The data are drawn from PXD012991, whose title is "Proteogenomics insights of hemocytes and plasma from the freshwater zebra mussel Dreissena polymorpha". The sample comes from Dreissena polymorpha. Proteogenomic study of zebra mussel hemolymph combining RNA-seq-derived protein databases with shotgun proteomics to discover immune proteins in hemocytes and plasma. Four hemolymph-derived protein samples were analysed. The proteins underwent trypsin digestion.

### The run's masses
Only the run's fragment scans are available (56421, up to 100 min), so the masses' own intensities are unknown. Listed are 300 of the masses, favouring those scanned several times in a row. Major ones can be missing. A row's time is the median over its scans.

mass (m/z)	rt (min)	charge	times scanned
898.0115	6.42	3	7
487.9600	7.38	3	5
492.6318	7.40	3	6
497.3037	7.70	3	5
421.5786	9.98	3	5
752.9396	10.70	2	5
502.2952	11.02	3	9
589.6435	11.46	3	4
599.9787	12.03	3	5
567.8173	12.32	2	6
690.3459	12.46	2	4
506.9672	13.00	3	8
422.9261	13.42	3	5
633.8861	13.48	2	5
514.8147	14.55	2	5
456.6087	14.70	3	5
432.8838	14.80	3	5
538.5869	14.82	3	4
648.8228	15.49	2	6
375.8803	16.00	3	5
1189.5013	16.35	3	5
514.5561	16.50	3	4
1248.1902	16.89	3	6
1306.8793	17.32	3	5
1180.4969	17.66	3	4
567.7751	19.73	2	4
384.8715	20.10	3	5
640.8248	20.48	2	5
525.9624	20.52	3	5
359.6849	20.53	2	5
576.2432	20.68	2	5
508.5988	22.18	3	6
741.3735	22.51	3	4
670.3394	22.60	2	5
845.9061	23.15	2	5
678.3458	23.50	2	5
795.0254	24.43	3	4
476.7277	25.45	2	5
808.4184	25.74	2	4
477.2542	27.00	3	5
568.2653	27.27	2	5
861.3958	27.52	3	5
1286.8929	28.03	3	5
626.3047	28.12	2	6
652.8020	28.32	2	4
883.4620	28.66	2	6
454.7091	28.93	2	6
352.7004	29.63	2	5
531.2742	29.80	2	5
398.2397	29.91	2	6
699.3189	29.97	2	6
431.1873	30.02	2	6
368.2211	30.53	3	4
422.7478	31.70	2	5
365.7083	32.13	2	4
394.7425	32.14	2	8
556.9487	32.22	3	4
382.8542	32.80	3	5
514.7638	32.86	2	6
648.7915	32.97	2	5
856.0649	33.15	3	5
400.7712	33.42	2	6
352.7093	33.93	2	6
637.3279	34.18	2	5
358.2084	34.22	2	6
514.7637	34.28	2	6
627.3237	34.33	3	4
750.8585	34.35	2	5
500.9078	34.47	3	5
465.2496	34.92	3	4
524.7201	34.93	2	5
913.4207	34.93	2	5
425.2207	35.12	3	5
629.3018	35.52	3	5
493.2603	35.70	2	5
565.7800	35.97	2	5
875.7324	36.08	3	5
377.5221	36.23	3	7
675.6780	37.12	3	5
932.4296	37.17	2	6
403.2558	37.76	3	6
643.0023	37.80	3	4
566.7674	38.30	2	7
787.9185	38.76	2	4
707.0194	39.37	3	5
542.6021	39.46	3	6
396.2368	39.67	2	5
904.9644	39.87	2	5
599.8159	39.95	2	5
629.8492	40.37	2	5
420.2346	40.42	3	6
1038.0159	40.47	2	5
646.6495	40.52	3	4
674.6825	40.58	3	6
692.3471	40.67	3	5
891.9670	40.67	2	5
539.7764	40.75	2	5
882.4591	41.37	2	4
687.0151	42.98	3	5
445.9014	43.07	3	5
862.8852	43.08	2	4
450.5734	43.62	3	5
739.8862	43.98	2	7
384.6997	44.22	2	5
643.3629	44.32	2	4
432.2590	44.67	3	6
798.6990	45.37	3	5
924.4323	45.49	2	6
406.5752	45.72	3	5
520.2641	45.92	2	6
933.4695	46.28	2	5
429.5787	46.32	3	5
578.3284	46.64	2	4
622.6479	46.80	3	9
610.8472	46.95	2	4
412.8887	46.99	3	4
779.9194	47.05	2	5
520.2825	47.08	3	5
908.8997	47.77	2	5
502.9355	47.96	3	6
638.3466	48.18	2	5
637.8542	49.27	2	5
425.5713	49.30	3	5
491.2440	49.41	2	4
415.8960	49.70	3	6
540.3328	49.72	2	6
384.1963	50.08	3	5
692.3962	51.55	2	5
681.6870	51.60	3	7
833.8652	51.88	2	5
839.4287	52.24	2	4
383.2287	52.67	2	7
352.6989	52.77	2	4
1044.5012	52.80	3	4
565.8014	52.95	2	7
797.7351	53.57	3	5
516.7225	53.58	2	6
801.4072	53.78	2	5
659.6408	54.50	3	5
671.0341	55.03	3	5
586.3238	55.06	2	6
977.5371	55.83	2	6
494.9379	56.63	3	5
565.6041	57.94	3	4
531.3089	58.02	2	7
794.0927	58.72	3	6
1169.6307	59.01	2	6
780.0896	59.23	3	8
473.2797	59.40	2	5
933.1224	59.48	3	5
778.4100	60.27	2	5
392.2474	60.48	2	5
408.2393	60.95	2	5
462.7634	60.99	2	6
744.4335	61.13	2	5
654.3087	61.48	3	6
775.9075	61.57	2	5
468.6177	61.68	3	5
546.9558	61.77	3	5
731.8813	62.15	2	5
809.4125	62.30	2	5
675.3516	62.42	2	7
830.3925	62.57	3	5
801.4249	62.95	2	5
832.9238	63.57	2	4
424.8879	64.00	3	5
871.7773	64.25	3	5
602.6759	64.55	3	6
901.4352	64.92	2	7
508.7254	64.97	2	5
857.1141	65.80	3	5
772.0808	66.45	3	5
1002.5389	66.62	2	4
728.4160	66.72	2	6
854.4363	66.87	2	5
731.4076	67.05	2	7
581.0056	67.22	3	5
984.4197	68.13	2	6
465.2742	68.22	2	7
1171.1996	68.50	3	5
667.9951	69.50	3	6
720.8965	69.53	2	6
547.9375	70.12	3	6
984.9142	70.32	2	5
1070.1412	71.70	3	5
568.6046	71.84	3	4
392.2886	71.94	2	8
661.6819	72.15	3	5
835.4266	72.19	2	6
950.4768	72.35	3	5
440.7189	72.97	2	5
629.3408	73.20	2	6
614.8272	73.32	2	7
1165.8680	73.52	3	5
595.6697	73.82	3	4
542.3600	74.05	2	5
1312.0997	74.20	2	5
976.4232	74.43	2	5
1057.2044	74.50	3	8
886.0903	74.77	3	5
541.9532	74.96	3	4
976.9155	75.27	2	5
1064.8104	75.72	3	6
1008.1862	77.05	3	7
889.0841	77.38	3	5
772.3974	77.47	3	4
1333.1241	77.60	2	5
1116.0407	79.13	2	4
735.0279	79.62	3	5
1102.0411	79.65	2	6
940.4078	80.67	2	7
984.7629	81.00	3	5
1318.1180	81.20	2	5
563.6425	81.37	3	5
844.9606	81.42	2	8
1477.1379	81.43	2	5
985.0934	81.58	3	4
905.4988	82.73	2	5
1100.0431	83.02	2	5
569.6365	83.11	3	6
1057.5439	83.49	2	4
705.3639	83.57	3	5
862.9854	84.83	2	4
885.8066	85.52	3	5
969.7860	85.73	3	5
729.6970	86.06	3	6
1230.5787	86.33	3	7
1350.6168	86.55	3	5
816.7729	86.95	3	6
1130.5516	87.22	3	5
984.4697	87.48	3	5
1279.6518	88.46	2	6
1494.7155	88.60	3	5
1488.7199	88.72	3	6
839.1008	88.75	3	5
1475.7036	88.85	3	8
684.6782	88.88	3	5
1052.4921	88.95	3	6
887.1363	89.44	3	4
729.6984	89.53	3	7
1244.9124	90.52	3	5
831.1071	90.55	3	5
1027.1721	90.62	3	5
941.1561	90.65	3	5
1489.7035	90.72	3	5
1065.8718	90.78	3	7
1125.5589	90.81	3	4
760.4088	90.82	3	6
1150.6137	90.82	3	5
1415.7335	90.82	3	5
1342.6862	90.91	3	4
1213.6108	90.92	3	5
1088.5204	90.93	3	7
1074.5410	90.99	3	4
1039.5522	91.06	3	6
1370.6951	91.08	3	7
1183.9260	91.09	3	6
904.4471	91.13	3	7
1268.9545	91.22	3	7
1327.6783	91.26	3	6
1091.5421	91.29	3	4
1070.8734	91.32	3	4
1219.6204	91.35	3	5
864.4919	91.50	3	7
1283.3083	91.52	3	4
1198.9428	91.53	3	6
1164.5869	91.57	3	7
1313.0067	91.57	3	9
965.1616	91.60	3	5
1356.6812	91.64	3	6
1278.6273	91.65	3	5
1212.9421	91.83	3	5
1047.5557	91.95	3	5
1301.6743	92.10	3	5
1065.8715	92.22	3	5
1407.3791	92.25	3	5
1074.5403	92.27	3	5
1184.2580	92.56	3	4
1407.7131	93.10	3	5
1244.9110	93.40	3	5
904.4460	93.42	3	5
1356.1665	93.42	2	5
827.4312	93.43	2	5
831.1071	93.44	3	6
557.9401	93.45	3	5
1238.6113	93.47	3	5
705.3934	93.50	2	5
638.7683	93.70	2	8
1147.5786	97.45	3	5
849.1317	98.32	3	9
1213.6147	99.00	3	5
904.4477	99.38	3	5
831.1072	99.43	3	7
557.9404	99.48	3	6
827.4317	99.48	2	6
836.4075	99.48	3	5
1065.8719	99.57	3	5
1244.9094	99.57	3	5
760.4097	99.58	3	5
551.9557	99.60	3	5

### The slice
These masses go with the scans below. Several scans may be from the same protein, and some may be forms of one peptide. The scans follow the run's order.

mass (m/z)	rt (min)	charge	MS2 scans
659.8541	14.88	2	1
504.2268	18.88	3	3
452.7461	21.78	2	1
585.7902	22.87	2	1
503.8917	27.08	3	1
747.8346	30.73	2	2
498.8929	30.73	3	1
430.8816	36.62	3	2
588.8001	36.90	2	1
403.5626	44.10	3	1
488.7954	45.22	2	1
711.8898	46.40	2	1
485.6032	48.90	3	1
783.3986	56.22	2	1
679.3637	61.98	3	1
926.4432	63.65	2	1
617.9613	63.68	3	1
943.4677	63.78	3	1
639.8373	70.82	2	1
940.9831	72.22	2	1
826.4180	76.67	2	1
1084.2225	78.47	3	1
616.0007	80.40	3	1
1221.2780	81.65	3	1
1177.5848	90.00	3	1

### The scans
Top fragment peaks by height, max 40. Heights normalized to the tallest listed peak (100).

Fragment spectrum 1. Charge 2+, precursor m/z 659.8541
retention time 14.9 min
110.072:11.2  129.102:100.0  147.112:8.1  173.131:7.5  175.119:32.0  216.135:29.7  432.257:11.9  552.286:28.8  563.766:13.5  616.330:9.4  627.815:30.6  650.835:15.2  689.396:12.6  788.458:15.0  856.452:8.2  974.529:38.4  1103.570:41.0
Candidates, best first:
- SKEGEVKEAVSR (99%)
Source protein: Tumor susceptibility gene 101 protein (DPMN_044581, A0A9D4HWL2)
Matched peaks: y1 175.119 | b2 216.135 | y4 432.257 | y10++ 552.286 | y11++ 616.330 | y6 689.396 | y7 788.458 | y9 974.529 | y10 1103.570

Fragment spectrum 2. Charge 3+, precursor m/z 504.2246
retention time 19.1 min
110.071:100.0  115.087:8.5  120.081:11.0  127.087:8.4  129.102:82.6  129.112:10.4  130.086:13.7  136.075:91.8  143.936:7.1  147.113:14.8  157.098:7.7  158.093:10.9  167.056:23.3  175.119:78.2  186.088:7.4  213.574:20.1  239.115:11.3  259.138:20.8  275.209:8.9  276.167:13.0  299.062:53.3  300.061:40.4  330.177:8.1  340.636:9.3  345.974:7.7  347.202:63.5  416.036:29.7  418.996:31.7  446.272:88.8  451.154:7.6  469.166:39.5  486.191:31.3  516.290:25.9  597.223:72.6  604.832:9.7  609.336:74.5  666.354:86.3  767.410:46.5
Candidates, best first:
- HTDDQM[Oxidation]TGYVATR (99%)
Source protein: mitogen-activated protein kinase (DPMN_122133, A0A9D4JU70)
Matched peaks: imm(H) 110.071 | imm(R) 129.112 | imm(Y) 136.075 | y1-NH3 158.093 | y1 175.119 | b2 239.115 | y2-NH3 259.138 | y2 276.167 | y3-NH3 330.177 | y3 347.202 | y4 446.272 | b4-H2O 451.154 | b4 469.166 | b5 597.223 | y5 609.336 | y6 666.354 | y7 767.410

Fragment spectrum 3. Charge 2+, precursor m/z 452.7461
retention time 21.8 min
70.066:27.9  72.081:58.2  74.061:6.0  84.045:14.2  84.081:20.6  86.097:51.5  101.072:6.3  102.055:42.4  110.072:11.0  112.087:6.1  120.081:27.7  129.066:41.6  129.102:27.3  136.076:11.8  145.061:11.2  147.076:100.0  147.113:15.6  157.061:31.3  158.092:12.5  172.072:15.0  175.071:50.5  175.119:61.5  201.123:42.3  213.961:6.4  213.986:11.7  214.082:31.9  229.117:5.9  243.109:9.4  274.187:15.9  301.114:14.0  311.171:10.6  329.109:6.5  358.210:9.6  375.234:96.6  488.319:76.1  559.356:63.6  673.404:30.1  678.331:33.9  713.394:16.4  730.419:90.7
Candidates, best first:
- SSGNAITVR (99%)
Source protein: CUB domain-containing protein (DPMN_170923, A0A9D4E0A6)
Matched peaks: imm(V) 72.081 | imm(T) 74.061 | imm(L/I) 86.097 | imm(R-NH3) 112.087 | internal-SG 145.061 | a2 147.076 | b2-H2O 157.061 | y1-NH3 158.092 | internal-GN 172.072 | b2 175.071 | y1 175.119 | internal-TV 201.123 | b3-H2O 214.082 | internal-GNA 243.109 | y2 274.187 | b4-NH3 329.109 | y3-NH3 358.210 | y3 375.234 | y4 488.319 | y5 559.356 | y6 673.404 | y7-NH3 713.394 | y7 730.419

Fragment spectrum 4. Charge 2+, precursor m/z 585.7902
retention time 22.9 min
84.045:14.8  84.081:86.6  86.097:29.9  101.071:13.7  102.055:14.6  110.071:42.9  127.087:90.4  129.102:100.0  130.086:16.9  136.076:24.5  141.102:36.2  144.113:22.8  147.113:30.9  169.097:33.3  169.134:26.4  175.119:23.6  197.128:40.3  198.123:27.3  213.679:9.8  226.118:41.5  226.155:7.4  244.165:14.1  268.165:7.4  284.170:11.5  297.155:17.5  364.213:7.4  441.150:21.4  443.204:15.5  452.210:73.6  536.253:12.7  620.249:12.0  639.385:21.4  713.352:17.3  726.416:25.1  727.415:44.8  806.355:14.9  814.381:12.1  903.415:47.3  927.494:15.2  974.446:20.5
Candidates, best first:
- VPAPC[Carbamidomethyl]QYAHK (99%)
Source protein: Piwi (DPMN_150059, A0A9D4J1P3)
Matched peaks: imm(Q-NH3) 84.045 | imm(K-NH3) 84.081 | imm(Q) 101.071 | imm(H) 110.071 | y1-H2O 129.102 | y1-NH3 130.086 | imm(Y) 136.076 | y1 147.113 | a2 169.134 | b2 197.128 | b3 268.165 | y2 284.170 | y7++ 452.210 | y9++ 536.253 | internal-PC[Carbamidomethyl]QYA 620.249 | y6 806.355 | y7 903.415 | y8 974.446

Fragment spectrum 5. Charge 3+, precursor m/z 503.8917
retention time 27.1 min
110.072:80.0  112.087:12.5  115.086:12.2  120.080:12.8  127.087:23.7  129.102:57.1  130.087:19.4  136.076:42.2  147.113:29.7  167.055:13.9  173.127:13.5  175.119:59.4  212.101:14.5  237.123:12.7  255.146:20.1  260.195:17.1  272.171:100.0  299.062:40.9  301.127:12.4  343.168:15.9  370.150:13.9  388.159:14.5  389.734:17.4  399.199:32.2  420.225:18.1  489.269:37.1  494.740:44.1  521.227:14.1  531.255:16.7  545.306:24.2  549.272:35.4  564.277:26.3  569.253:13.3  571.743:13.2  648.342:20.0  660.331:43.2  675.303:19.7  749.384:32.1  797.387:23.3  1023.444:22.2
Candidates, best first:
- VSYHTDDQYEPR (90%)
Source protein: K Homology domain-containing protein (DPMN_139312, A0A9D4G8X1)
Matched peaks: imm(H) 110.072 | imm(R-NH3) 112.087 | imm(Y) 136.076 | y1 175.119 | y2-NH3 255.146 | y2 272.171 | internal-SYH-H2O 370.150 | internal-SYH 388.159 | y4 564.277 | y9-H2O++ 571.743 | y5-NH3 675.303 | y8 1023.444

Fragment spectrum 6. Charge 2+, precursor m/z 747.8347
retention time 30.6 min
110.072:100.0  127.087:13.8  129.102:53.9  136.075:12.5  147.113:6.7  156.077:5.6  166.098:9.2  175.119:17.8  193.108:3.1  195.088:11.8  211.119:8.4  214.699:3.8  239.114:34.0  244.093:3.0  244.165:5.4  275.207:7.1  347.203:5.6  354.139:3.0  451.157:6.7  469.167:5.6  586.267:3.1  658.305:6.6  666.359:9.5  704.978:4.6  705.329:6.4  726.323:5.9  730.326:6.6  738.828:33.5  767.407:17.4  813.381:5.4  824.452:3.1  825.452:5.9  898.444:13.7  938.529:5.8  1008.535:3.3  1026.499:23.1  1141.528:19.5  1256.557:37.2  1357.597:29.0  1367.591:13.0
Compared with scan 2, this peptide measures about 16.00 Da lighter. Recurring here: scan 2's b2, b4, y1, y3, y6 and y7.
Candidates, best first:
- HTDDQMTGYVATR (99%)
Source protein: mitogen-activated protein kinase (DPMN_122133, A0A9D4JU70)
Matched peaks: imm(H) 110.072 | imm(Y) 136.075 | y1 175.119 | a2 211.119 | b2 239.114 | internal-DQ 244.093 | y3 347.203 | b3 354.139 | b4-H2O 451.157 | b4 469.167 | y6 666.359 | parent-H2O++ 738.828 | y7 767.407 | y8 898.444 | y9 1026.499 | y10 1141.528 | y11 1256.557 | y12 1357.597

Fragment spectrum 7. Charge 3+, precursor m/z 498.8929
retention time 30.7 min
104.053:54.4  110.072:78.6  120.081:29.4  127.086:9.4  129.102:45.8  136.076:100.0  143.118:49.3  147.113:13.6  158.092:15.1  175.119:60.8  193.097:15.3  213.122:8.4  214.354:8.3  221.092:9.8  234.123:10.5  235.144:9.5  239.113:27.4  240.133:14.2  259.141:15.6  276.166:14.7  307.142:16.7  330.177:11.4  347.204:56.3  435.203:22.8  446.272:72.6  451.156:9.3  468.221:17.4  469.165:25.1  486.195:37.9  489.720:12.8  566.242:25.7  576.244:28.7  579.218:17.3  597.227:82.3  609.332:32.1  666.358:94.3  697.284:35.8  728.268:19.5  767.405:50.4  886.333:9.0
Same neutral mass as scan 6, in a different charge state and at about the same time. The peaks in common include that scan's b2, b4, y1, y3, y6 and y7.
Candidates, best first:
- HTDDQMTGYVATR (99%)
Source protein: mitogen-activated protein kinase (DPMN_122133, A0A9D4JU70)
Matched peaks: imm(M) 104.053 | imm(H) 110.072 | imm(Y) 136.076 | y1-NH3 158.092 | y1 175.119 | internal-GY-CO 193.097 | internal-GY 221.092 | b2 239.113 | y2-NH3 259.141 | y2 276.166 | y3-NH3 330.177 | y3 347.204 | y4 446.272 | b4-H2O 451.156 | b4 469.165 | b5-H2O 579.218 | b5 597.227 | y5 609.332 | y6 666.358 | b6 728.268 | y7 767.405 | b8 886.333

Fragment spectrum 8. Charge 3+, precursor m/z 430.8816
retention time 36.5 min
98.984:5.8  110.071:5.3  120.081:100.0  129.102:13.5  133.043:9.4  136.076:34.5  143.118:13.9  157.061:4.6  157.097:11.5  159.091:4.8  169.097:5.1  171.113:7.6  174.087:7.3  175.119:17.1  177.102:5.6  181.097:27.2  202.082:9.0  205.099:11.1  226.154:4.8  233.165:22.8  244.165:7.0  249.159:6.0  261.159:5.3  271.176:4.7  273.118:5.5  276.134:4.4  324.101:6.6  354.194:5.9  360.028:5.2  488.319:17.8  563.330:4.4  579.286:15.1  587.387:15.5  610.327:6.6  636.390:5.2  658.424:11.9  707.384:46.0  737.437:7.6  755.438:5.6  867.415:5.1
Candidates, best first:
- FLYC[Carbamidomethyl]PSGYRK (90%)
Source protein: Uncharacterized protein (DPMN_026205, A0A9D4LQP6)
Matched peaks: imm(F) 120.081 | y1-H2O 129.102 | imm(C(cam)) 133.043 | imm(Y) 136.076 | a2 233.165 | b2 261.159 | internal-YC[Carbamidomethyl] 324.101 | y6++ 354.194 | y5 610.327 | y6 707.384 | y7 867.415
Probable co-eluting peptide: NSAVSIIR [z=2] - y1 175.119 | b2 202.082 | b3 273.118 | y4 488.319 | y5 587.387 | y6 658.424

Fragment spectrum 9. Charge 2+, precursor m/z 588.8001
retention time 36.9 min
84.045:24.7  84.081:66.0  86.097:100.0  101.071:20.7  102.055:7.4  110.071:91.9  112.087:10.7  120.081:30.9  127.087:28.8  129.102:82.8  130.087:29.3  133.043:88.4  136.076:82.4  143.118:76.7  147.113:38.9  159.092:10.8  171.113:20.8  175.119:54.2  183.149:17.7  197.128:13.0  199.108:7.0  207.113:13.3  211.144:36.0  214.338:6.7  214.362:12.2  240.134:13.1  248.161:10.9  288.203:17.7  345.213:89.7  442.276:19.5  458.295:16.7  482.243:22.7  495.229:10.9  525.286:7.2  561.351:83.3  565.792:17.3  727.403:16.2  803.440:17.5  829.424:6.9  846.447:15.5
Candidates, best first:
- GLC[Carbamidomethyl]GC[Carbamidomethyl]K[Carbamyl]LPTK (85%)
Source protein: CUB domain-containing protein (DPMN_170923, A0A9D4E0A6)
Matched peaks: imm(K-NH3) 84.081 | imm(L/I) 86.097 | y1-H2O 129.102 | y1-NH3 130.087 | imm(C(cam)) 133.043 | a2 143.118 | y1 147.113 | b2 171.113 | y2 248.161 | y3 345.213 | y4 458.295 | y8-NH3++ 495.229 | y7-NH3 829.424 | y7 846.447

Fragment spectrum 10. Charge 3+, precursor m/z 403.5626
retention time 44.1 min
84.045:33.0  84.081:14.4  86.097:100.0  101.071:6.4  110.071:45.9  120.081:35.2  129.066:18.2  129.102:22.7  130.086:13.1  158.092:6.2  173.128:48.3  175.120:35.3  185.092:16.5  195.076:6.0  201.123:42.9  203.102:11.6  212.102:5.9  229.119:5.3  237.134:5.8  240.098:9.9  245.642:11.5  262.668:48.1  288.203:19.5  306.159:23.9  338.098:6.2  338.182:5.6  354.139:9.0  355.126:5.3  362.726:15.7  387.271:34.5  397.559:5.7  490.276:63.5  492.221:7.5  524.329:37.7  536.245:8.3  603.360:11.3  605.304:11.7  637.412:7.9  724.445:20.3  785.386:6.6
Candidates, best first:
- QQDISLHVLR (99%)
Source protein: VWFD domain-containing protein (DPMN_105036, A0A9D4H8U5)
Matched peaks: imm(Q-NH3) 84.045 | imm(L/I) 86.097 | a1 101.071 | imm(H) 110.071 | y1-NH3 158.092 | internal-IS-CO 173.128 | y1 175.120 | internal-IS 201.123 | internal-DI 229.119 | internal-HV 237.134 | b2-NH3 240.098 | y4++ 262.668 | y2 288.203 | internal-SLH 338.182 | b3-H2O 354.139 | b3-NH3 355.126 | y6++ 362.726 | y3 387.271 | parent-H2O+++ 397.559 | y4 524.329 | y5 637.412 | y6 724.445

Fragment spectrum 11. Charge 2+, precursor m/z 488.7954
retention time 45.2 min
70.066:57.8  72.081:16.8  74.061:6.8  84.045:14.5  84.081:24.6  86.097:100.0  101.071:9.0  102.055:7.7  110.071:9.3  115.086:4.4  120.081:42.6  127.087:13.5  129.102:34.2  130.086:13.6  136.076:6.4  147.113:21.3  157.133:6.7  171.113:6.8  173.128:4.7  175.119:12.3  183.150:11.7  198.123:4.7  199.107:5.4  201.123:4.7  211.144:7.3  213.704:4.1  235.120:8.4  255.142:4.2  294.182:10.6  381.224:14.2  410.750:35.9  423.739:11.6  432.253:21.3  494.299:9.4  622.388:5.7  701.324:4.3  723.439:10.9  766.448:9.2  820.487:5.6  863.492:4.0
Candidates, best first:
- [Carbamyl]-LPTKTVFK (60%)
- LPTK[Carbamyl]TVFK (25%)
Source protein: CUB domain-containing protein (DPMN_170923, A0A9D4E0A6)
Matched peaks (top candidate): imm(P) 70.066 | imm(V) 72.081 | imm(T) 74.061 | imm(K-NH3) 84.081 | imm(L/I) 86.097 | imm(F) 120.081 | a1 129.102 | y1-NH3 130.086 | y1 147.113 | internal-PT-CO 171.113 | internal-TV-CO 173.128 | internal-PT 199.107 | internal-TV 201.123 | y2 294.182 | y7++ 410.750 | y4 494.299 | y5 622.388 | y6 723.439 | y7 820.487

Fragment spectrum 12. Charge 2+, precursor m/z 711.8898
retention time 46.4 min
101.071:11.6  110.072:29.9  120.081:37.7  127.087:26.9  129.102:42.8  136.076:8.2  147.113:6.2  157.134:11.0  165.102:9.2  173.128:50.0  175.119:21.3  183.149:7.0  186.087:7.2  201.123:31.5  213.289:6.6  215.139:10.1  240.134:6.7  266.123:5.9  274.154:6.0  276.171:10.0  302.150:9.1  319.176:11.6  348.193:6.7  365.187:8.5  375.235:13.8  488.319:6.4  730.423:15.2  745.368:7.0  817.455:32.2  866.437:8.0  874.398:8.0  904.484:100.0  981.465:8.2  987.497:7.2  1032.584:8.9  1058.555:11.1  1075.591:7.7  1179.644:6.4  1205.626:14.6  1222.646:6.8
Against scan 3, the neutral mass is about 518.29 Da heavier. Recurring here: scan 3's y1, y3, y4 and y7.
Candidates, best first:
- TVFK[Carbamyl]SSGNAITVR (90%)
Source protein: CUB domain-containing protein (DPMN_170923, A0A9D4E0A6)
Matched peaks: imm(F) 120.081 | a2 173.128 | y1 175.119 | internal-NA 186.087 | b2 201.123 | internal-IT 215.139 | internal-FK[Carbamyl] 319.176 | b3 348.193 | y3 375.235 | y4 488.319 | y7 730.423 | y8 817.455 | y9 904.484 | y10-NH3 1058.555 | y10 1075.591 | y11-NH3 1205.626 | y11 1222.646

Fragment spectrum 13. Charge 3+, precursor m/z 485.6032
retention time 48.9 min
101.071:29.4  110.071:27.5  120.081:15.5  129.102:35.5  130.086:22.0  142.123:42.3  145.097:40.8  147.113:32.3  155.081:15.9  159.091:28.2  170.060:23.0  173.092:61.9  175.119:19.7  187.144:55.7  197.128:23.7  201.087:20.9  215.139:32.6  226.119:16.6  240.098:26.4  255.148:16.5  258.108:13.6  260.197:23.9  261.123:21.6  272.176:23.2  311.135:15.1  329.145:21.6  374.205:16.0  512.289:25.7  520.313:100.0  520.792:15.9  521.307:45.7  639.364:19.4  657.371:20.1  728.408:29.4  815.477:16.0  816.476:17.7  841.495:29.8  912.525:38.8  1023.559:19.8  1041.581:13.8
Candidates, best first:
- ITAEQALAHPYLK (99%)
Source protein: mitogen-activated protein kinase (DPMN_122133, A0A9D4JU70)
Matched peaks: imm(Q) 101.071 | imm(H) 110.071 | y1-H2O 129.102 | y1-NH3 130.086 | internal-TA-CO 145.097 | y1 147.113 | internal-TA-H2O 155.081 | internal-TA 173.092 | a2 187.144 | b2-H2O 197.128 | internal-AE 201.087 | b2 215.139 | internal-EQ-H2O 240.098 | internal-EQ 258.108 | y2 260.197 | internal-PY 261.123 | internal-AEQ-H2O 311.135 | internal-AEQ 329.145 | internal-PYL 374.205 | y9-NH3++ 512.289 | y4 520.313 | y9++ 520.792 | y5 657.371 | y6 728.408 | y7 841.495 | y8 912.525 | y9-NH3 1023.559

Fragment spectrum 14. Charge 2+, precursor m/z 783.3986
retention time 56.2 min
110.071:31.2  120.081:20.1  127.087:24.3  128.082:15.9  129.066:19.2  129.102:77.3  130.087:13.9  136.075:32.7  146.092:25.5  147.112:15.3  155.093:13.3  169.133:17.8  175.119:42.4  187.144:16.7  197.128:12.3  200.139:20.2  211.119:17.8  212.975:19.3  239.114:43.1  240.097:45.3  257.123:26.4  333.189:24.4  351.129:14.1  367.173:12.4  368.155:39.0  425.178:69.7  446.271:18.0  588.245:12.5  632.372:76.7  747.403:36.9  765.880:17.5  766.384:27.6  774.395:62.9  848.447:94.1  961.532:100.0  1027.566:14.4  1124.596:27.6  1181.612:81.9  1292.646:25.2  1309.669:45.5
Candidates, best first:
- QQQGYLTDSVLSAR (99%)
Source protein: K Homology domain-containing protein (DPMN_139312, A0A9D4G8X1)
Matched peaks: imm(Y) 136.075 | y1 175.119 | b2-H2O 239.114 | b2-NH3 240.097 | b2 257.123 | y3 333.189 | b3-H2O 367.173 | b3-NH3 368.155 | b4-NH3 425.178 | y4 446.271 | b5-NH3 588.245 | y6 632.372 | y7 747.403 | parent-H2O++ 774.395 | y8 848.447 | y9 961.532 | y10 1124.596 | y11 1181.612 | y12-NH3 1292.646 | y12 1309.669

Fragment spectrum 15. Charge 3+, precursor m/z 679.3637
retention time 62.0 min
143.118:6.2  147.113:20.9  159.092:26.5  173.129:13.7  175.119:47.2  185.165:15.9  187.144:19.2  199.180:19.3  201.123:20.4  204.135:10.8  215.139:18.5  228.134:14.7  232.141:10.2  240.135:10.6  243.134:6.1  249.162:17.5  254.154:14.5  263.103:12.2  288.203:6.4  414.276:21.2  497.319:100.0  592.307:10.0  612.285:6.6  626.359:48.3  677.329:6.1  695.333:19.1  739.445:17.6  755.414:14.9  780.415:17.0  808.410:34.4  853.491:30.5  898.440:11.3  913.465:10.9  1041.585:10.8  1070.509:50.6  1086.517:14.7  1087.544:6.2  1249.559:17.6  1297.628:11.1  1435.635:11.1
Candidates, best first:
- RPC[Carbamidomethyl]PPSIFDLNLEPPKR (99%)
Source protein: Uncharacterized protein (DPMN_106335, A0A9D4K4S5)
Matched peaks: internal-SI-CO 173.129 | y1 175.119 | internal-SI 201.123 | internal-LE-CO 215.139 | internal-LN 228.134 | internal-LE 243.134 | y4++ 249.162 | internal-FD 263.103 | y4 497.319 | b10++ 592.307 | y5 626.359 | b6-H2O 677.329 | b6 695.333 | y6 739.445 | a7 780.415 | b7 808.410 | y7 853.491 | b9 1070.509 | b11 1297.628

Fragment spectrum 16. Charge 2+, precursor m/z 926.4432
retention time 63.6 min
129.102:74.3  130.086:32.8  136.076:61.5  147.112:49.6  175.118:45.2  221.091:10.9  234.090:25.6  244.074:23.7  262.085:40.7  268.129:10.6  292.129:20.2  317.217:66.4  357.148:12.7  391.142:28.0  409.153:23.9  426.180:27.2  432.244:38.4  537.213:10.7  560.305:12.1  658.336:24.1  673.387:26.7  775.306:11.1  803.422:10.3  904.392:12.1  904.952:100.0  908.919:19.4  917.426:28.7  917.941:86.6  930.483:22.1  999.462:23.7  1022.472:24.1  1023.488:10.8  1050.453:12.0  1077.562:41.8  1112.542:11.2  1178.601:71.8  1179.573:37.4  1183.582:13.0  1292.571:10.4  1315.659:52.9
Candidates, best first:
- C[Carbamidomethyl]TFQHTFQELQDGLK (99%)
Source protein: Piwi (DPMN_150059, A0A9D4J1P3)
Matched peaks: y1-H2O 129.102 | y1-NH3 130.086 | y1 147.112 | a2 234.090 | b2-H2O 244.074 | b2 262.085 | y3 317.217 | b3-H2O 391.142 | b3 409.153 | y4 432.244 | b4 537.213 | y5 560.305 | y11++ 658.336 | y6 673.387 | b6 775.306 | parent-H2O++ 917.426 | y8 930.483 | b8 1050.453 | y9 1077.562 | y10 1178.601 | b10 1292.571 | y11 1315.659

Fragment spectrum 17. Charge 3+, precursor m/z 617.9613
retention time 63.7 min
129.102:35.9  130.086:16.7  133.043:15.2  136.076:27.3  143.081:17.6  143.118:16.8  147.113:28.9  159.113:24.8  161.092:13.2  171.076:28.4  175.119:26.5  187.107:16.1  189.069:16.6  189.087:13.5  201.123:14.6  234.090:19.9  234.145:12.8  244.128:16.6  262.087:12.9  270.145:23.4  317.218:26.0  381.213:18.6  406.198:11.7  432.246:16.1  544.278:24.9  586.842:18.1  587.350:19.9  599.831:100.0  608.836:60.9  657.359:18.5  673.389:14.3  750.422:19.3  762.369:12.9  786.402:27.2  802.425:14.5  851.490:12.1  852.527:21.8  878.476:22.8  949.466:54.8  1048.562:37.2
The same neutral mass as scan 16, in a different charge state and at about the same time. Recurring here: scan 16's b2, y1, y3, y4 and y6.
Candidates, best first:
- C[Carbamidomethyl]TFQHTFQELQDGLK (90%)
Source protein: Piwi (DPMN_150059, A0A9D4J1P3)
Matched peaks: y1-H2O 129.102 | y1-NH3 130.086 | a1 133.043 | y1 147.113 | y3++ 159.113 | a2 234.090 | b2 262.087 | y3 317.218 | y4 432.246 | y6 673.389 | y7 802.425
Probable co-eluting peptide: STVYEIYFSK [z=2] - b2 189.087 | y2 234.145 | y3 381.213 | y4 544.278 | y5 657.359 | y6 786.402 | y7 949.466

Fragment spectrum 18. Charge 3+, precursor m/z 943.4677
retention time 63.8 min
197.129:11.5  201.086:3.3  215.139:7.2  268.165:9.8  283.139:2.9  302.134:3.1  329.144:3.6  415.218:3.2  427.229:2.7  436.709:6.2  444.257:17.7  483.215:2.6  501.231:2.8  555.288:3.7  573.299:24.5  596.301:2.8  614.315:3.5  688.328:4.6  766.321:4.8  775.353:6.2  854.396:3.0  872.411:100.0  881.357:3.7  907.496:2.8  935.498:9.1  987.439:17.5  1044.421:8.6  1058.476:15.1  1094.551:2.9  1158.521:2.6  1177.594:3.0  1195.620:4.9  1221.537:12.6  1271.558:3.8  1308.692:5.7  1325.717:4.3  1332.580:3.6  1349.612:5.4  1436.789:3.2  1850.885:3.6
Candidates, best first: none found

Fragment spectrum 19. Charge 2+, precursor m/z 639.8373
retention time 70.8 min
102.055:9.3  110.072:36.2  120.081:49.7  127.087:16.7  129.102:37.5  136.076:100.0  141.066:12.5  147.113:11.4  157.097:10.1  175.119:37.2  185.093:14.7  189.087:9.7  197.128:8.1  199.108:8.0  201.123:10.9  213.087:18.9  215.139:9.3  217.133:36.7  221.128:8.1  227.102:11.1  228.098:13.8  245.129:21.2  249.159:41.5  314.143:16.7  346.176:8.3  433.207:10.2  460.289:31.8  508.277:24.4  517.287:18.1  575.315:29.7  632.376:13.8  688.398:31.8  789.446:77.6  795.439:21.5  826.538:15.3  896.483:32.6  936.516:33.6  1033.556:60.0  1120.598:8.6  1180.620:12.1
Candidates, best first:
- GTSPFTLDALTR (99%)
Source protein: Uncharacterized protein (DPMN_064730, A0A9D4CCR3)
Matched peaks: imm(F) 120.081 | b2-H2O 141.066 | internal-SP-CO 157.097 | y1 175.119 | internal-SP 185.093 | internal-TS 189.087 | internal-TL-H2O 197.128 | internal-TL 215.139 | internal-PF-CO 217.133 | b3-H2O 228.098 | internal-PF 245.129 | internal-PFT 346.176 | internal-TSPF 433.207 | y4 460.289 | y9-H2O++ 508.277 | y9++ 517.287 | y5 575.315 | y6 688.398 | y7 789.446 | y8 936.516 | y10 1120.598

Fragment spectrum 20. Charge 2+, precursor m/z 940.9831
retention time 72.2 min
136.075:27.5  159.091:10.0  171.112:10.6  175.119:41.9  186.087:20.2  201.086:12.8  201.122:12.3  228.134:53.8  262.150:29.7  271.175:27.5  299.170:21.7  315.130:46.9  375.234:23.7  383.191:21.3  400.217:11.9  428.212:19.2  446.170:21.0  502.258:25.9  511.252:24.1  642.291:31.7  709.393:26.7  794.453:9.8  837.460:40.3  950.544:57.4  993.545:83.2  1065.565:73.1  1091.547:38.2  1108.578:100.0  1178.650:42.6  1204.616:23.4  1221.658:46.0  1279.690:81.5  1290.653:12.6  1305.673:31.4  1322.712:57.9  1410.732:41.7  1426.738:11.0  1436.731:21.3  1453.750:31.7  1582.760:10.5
Candidates, best first:
- IGGAEMTIDGVQYK[Carbamyl]LSR (90%)
Source protein: Aldose 1-epimerase (DPMN_086920, A0A9D4KT75)
Matched peaks: imm(Y) 136.075 | b2 171.112 | y1 175.119 | internal-GGA 186.087 | internal-AE 201.086 | internal-LS 201.122 | b3 228.134 | y2 262.150 | a4 271.175 | b4 299.170 | internal-GGAE 315.130 | y3 375.234 | a5 400.217 | b5 428.212 | b7-H2O 642.291 | y5 709.393 | y6 837.460 | y8 993.545 | y9-NH3 1091.547 | y9 1108.578 | y10-NH3 1204.616 | y10 1221.658 | y11-NH3 1305.673 | y11 1322.712 | y12-NH3 1436.731 | y12 1453.750 | y13 1582.760

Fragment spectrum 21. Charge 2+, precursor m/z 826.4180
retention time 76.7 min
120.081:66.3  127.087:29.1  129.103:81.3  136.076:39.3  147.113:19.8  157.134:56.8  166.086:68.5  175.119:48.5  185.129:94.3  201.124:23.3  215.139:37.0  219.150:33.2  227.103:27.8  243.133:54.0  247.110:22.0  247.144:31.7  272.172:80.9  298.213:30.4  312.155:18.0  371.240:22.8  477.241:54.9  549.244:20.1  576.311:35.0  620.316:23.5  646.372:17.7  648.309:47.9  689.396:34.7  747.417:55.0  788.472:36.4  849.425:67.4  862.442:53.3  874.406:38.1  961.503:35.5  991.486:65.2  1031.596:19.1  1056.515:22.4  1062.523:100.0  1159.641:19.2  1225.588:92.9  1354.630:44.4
Candidates, best first:
- ALLEYAEDTFQVPR (99%)
Source protein: K Homology domain-containing protein (DPMN_139312, A0A9D4G8X1)
Matched peaks: imm(F) 120.081 | imm(Y) 136.076 | a2 157.134 | y1 175.119 | b2 185.129 | internal-LE-CO 215.139 | internal-LE 243.133 | y2 272.172 | b3 298.213 | y3 371.240 | y5 646.372 | y6 747.417 | y7 862.442 | y8 991.486 | y9 1062.523 | y10 1225.588 | y11 1354.630

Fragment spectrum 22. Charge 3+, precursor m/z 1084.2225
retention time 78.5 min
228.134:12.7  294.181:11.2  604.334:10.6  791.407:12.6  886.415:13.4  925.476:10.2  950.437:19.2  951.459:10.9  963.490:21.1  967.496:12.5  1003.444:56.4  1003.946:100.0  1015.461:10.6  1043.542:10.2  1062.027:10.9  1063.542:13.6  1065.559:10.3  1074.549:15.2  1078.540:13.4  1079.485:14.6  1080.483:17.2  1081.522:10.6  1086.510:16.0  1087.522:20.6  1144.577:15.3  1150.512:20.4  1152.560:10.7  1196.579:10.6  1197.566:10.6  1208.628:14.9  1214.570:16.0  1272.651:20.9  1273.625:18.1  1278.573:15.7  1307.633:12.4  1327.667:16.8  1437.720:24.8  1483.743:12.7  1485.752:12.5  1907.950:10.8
Candidates, best first:
- IVVYRDGVGDGQLSAVYDHELPQMLEAFK via the M+1 peak (60%)
Source protein: Piwi (DPMN_150059, A0A9D4J1P3), if the peptide is right
Matched peaks: y2 294.181 | y8 963.490 | b10 1074.549 | b20++ 1087.522 | b18 1907.950

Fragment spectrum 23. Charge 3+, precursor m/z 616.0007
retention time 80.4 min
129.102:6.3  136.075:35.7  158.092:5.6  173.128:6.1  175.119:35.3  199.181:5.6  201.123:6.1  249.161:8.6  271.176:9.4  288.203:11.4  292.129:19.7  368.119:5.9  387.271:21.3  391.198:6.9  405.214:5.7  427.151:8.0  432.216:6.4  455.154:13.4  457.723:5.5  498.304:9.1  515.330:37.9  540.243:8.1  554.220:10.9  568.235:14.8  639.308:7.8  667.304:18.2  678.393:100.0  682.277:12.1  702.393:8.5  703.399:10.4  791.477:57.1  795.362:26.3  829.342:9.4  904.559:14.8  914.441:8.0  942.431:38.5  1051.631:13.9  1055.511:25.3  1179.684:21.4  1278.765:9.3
Candidates, best first:
- LSDDHVQFLIYQVLR (99%)
Source protein: mitogen-activated protein kinase (DPMN_122133, A0A9D4JU70)
Matched peaks: imm(Y) 136.075 | y1-NH3 158.092 | a2 173.128 | y1 175.119 | b2 201.123 | y2-NH3 271.176 | y2 288.203 | internal-YQ 292.129 | internal-DDH 368.119 | y3 387.271 | internal-YQV 391.198 | internal-IYQ 405.214 | internal-SDDH 455.154 | y4-NH3 498.304 | y4 515.330 | a5 540.243 | b5 568.235 | a6 639.308 | b6 667.304 | y5 678.393 | y6 791.477 | b7 795.362 | y7 904.559 | a8 914.441 | b8 942.431 | y8 1051.631 | b9 1055.511 | y9 1179.684 | y10 1278.765

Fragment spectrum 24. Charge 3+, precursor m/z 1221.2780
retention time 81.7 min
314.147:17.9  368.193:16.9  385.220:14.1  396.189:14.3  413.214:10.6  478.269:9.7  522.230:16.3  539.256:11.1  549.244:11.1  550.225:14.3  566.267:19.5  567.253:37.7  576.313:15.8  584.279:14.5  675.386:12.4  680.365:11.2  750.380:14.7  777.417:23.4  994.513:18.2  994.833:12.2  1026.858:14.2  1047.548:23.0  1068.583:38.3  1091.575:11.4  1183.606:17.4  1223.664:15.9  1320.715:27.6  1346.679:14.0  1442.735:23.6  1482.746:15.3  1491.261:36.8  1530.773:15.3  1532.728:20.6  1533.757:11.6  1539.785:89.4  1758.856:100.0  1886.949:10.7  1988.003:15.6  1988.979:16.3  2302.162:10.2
Candidates, best first:
- AGQGVGNPPPGTVIDNTVTKPEWYDFFVVSQSVR (90%)
Source protein: Piwi (DPMN_150059, A0A9D4J1P3)
Matched peaks: b4 314.147 | internal-VGNP 368.193 | a5 385.220 | b5-NH3 396.189 | b5 413.214 | b7-H2O 566.267 | b7-NH3 567.253 | y5 576.313 | b7 584.279 | y6 675.386 | y16++ 994.513 | y9 1068.583 | y10 1183.606 | y11 1346.679 | y25++ 1442.735 | y26-NH3++ 1482.746 | y26++ 1491.261 | y27-H2O++ 1530.773 | y27++ 1539.785 | y14 1758.856 | y15 1886.949 | y16 1988.003 | y19 2302.162

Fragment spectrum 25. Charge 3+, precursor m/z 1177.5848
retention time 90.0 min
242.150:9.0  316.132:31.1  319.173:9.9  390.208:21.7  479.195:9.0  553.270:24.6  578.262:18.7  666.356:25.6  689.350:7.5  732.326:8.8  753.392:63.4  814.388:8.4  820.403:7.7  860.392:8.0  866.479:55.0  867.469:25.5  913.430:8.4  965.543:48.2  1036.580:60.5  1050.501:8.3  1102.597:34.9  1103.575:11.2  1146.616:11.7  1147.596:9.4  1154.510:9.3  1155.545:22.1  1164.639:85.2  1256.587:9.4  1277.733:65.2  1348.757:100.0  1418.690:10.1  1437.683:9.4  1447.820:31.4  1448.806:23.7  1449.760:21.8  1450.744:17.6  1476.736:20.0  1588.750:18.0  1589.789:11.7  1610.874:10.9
Candidates, best first:
- ERM[Oxidation]AMIMFETFN[Deamidated]VPAFYVGIQAVLSLYASGR via the M+2 peak (55%)
- ERMAMIM[Oxidation]FETFNVPAFYVGIQAVLSLYASGR via the M+3 peak (15%)
- ERMAM[Oxidation]IMFETFNVPAFYVGIQAVLSLYASGR via the M+3 peak (10%)
- ERM[Oxidation]AMIMFETFNVPAFYVGIQAVLSLYASGR via the M+3 peak (5%)
Source protein: Actin (DPMN_178974, A0A9D4EGA0)
Matched peaks (top candidate): internal-IQ 242.150 | y3 319.173 | y4 390.208 | y5 553.270 | b9++ 578.262 | y6 666.356 | y7 753.392 | y8 866.479 | y9 965.543 | y10 1036.580 | y11-H2O 1146.616 | y11-NH3 1147.596 | y11 1164.639 | y12 1277.733

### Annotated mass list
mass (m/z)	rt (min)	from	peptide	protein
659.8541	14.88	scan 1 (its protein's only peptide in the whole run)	SKEGEVKEAVSR	Tumor susceptibility gene 101 protein (A0A9D4HWL2) (rests on one peptide)
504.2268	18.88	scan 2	HTDDQM[Oxidation]TGYVATR	mitogen-activated protein kinase (A0A9D4JU70)
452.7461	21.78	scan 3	SSGNAITVR	CUB domain-containing protein (A0A9D4E0A6)
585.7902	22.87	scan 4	VPAPC[Carbamidomethyl]QYAHK	Piwi (A0A9D4J1P3)
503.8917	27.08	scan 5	VSYHTDDQYEPR	K Homology domain-containing protein (A0A9D4G8X1)
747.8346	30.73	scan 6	HTDDQMTGYVATR	mitogen-activated protein kinase (A0A9D4JU70)
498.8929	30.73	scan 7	HTDDQMTGYVATR	mitogen-activated protein kinase (A0A9D4JU70)
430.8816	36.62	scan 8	FLYC[Carbamidomethyl]PSGYRK	Uncharacterized protein (A0A9D4LQP6)
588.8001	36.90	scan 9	GLC[Carbamidomethyl]GC[Carbamidomethyl]K[Carbamyl]LPTK	CUB domain-containing protein (A0A9D4E0A6)
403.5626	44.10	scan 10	QQDISLHVLR	VWFD domain-containing protein (A0A9D4H8U5)
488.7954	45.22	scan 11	[Carbamyl]-LPTKTVFK (site uncertain)	CUB domain-containing protein (A0A9D4E0A6)
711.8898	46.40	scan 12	TVFK[Carbamyl]SSGNAITVR	CUB domain-containing protein (A0A9D4E0A6)
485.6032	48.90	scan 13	ITAEQALAHPYLK	mitogen-activated protein kinase (A0A9D4JU70)
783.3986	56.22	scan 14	QQQGYLTDSVLSAR	K Homology domain-containing protein (A0A9D4G8X1)
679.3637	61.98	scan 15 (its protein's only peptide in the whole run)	RPC[Carbamidomethyl]PPSIFDLNLEPPKR	Uncharacterized protein (A0A9D4K4S5) (rests on one peptide)
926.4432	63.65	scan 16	C[Carbamidomethyl]TFQHTFQELQDGLK	Piwi (A0A9D4J1P3)
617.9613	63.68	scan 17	C[Carbamidomethyl]TFQHTFQELQDGLK	Piwi (A0A9D4J1P3)
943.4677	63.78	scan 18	not assigned	-
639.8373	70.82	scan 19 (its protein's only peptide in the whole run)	GTSPFTLDALTR	Uncharacterized protein (A0A9D4CCR3) (rests on one peptide)
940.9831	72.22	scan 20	IGGAEMTIDGVQYK[Carbamyl]LSR	Aldose 1-epimerase (A0A9D4KT75)
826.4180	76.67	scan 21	ALLEYAEDTFQVPR	K Homology domain-containing protein (A0A9D4G8X1)
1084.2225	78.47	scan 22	IVVYRDGVGDGQLSAVYDHELPQMLEAFK via the M+1 peak (uncertain)	Piwi (A0A9D4J1P3), if the peptide is right
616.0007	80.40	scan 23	LSDDHVQFLIYQVLR	mitogen-activated protein kinase (A0A9D4JU70)
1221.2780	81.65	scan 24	AGQGVGNPPPGTVIDNTVTKPEWYDFFVVSQSVR	Piwi (A0A9D4J1P3)
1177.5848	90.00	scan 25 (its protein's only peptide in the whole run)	ERM[Oxidation]AMIMFETFN[Deamidated]VPAFYVGIQAVLSLYASGR via the M+2 peak (modification uncertain)	Actin (A0A9D4EGA0) (rests on one peptide)

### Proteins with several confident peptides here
- Scans 2, 6, 7, 13 and 23: 3 peptides of mitogen-activated protein kinase (DPMN_122133, A0A9D4JU70). These scans cover residues 125-139, 177-189 and 300-312 of its 360 residues.
- Scans 3, 9, 11 and 12: 4 peptides of CUB domain-containing protein (DPMN_170923, A0A9D4E0A6). These scans cover residues 112-134 of its 283 residues.
- Scans 4, 16, 17 and 24: 3 peptides of Piwi (DPMN_150059, A0A9D4J1P3). These scans cover residues 729-743, 820-853 and 896-905 of its 929 residues. Scan 22 may belong here too.
- Scans 5, 14 and 21: 3 peptides of K Homology domain-containing protein (DPMN_139312, A0A9D4G8X1). These scans cover residues 23-36, 211-224 and 263-274 of its 455 residues.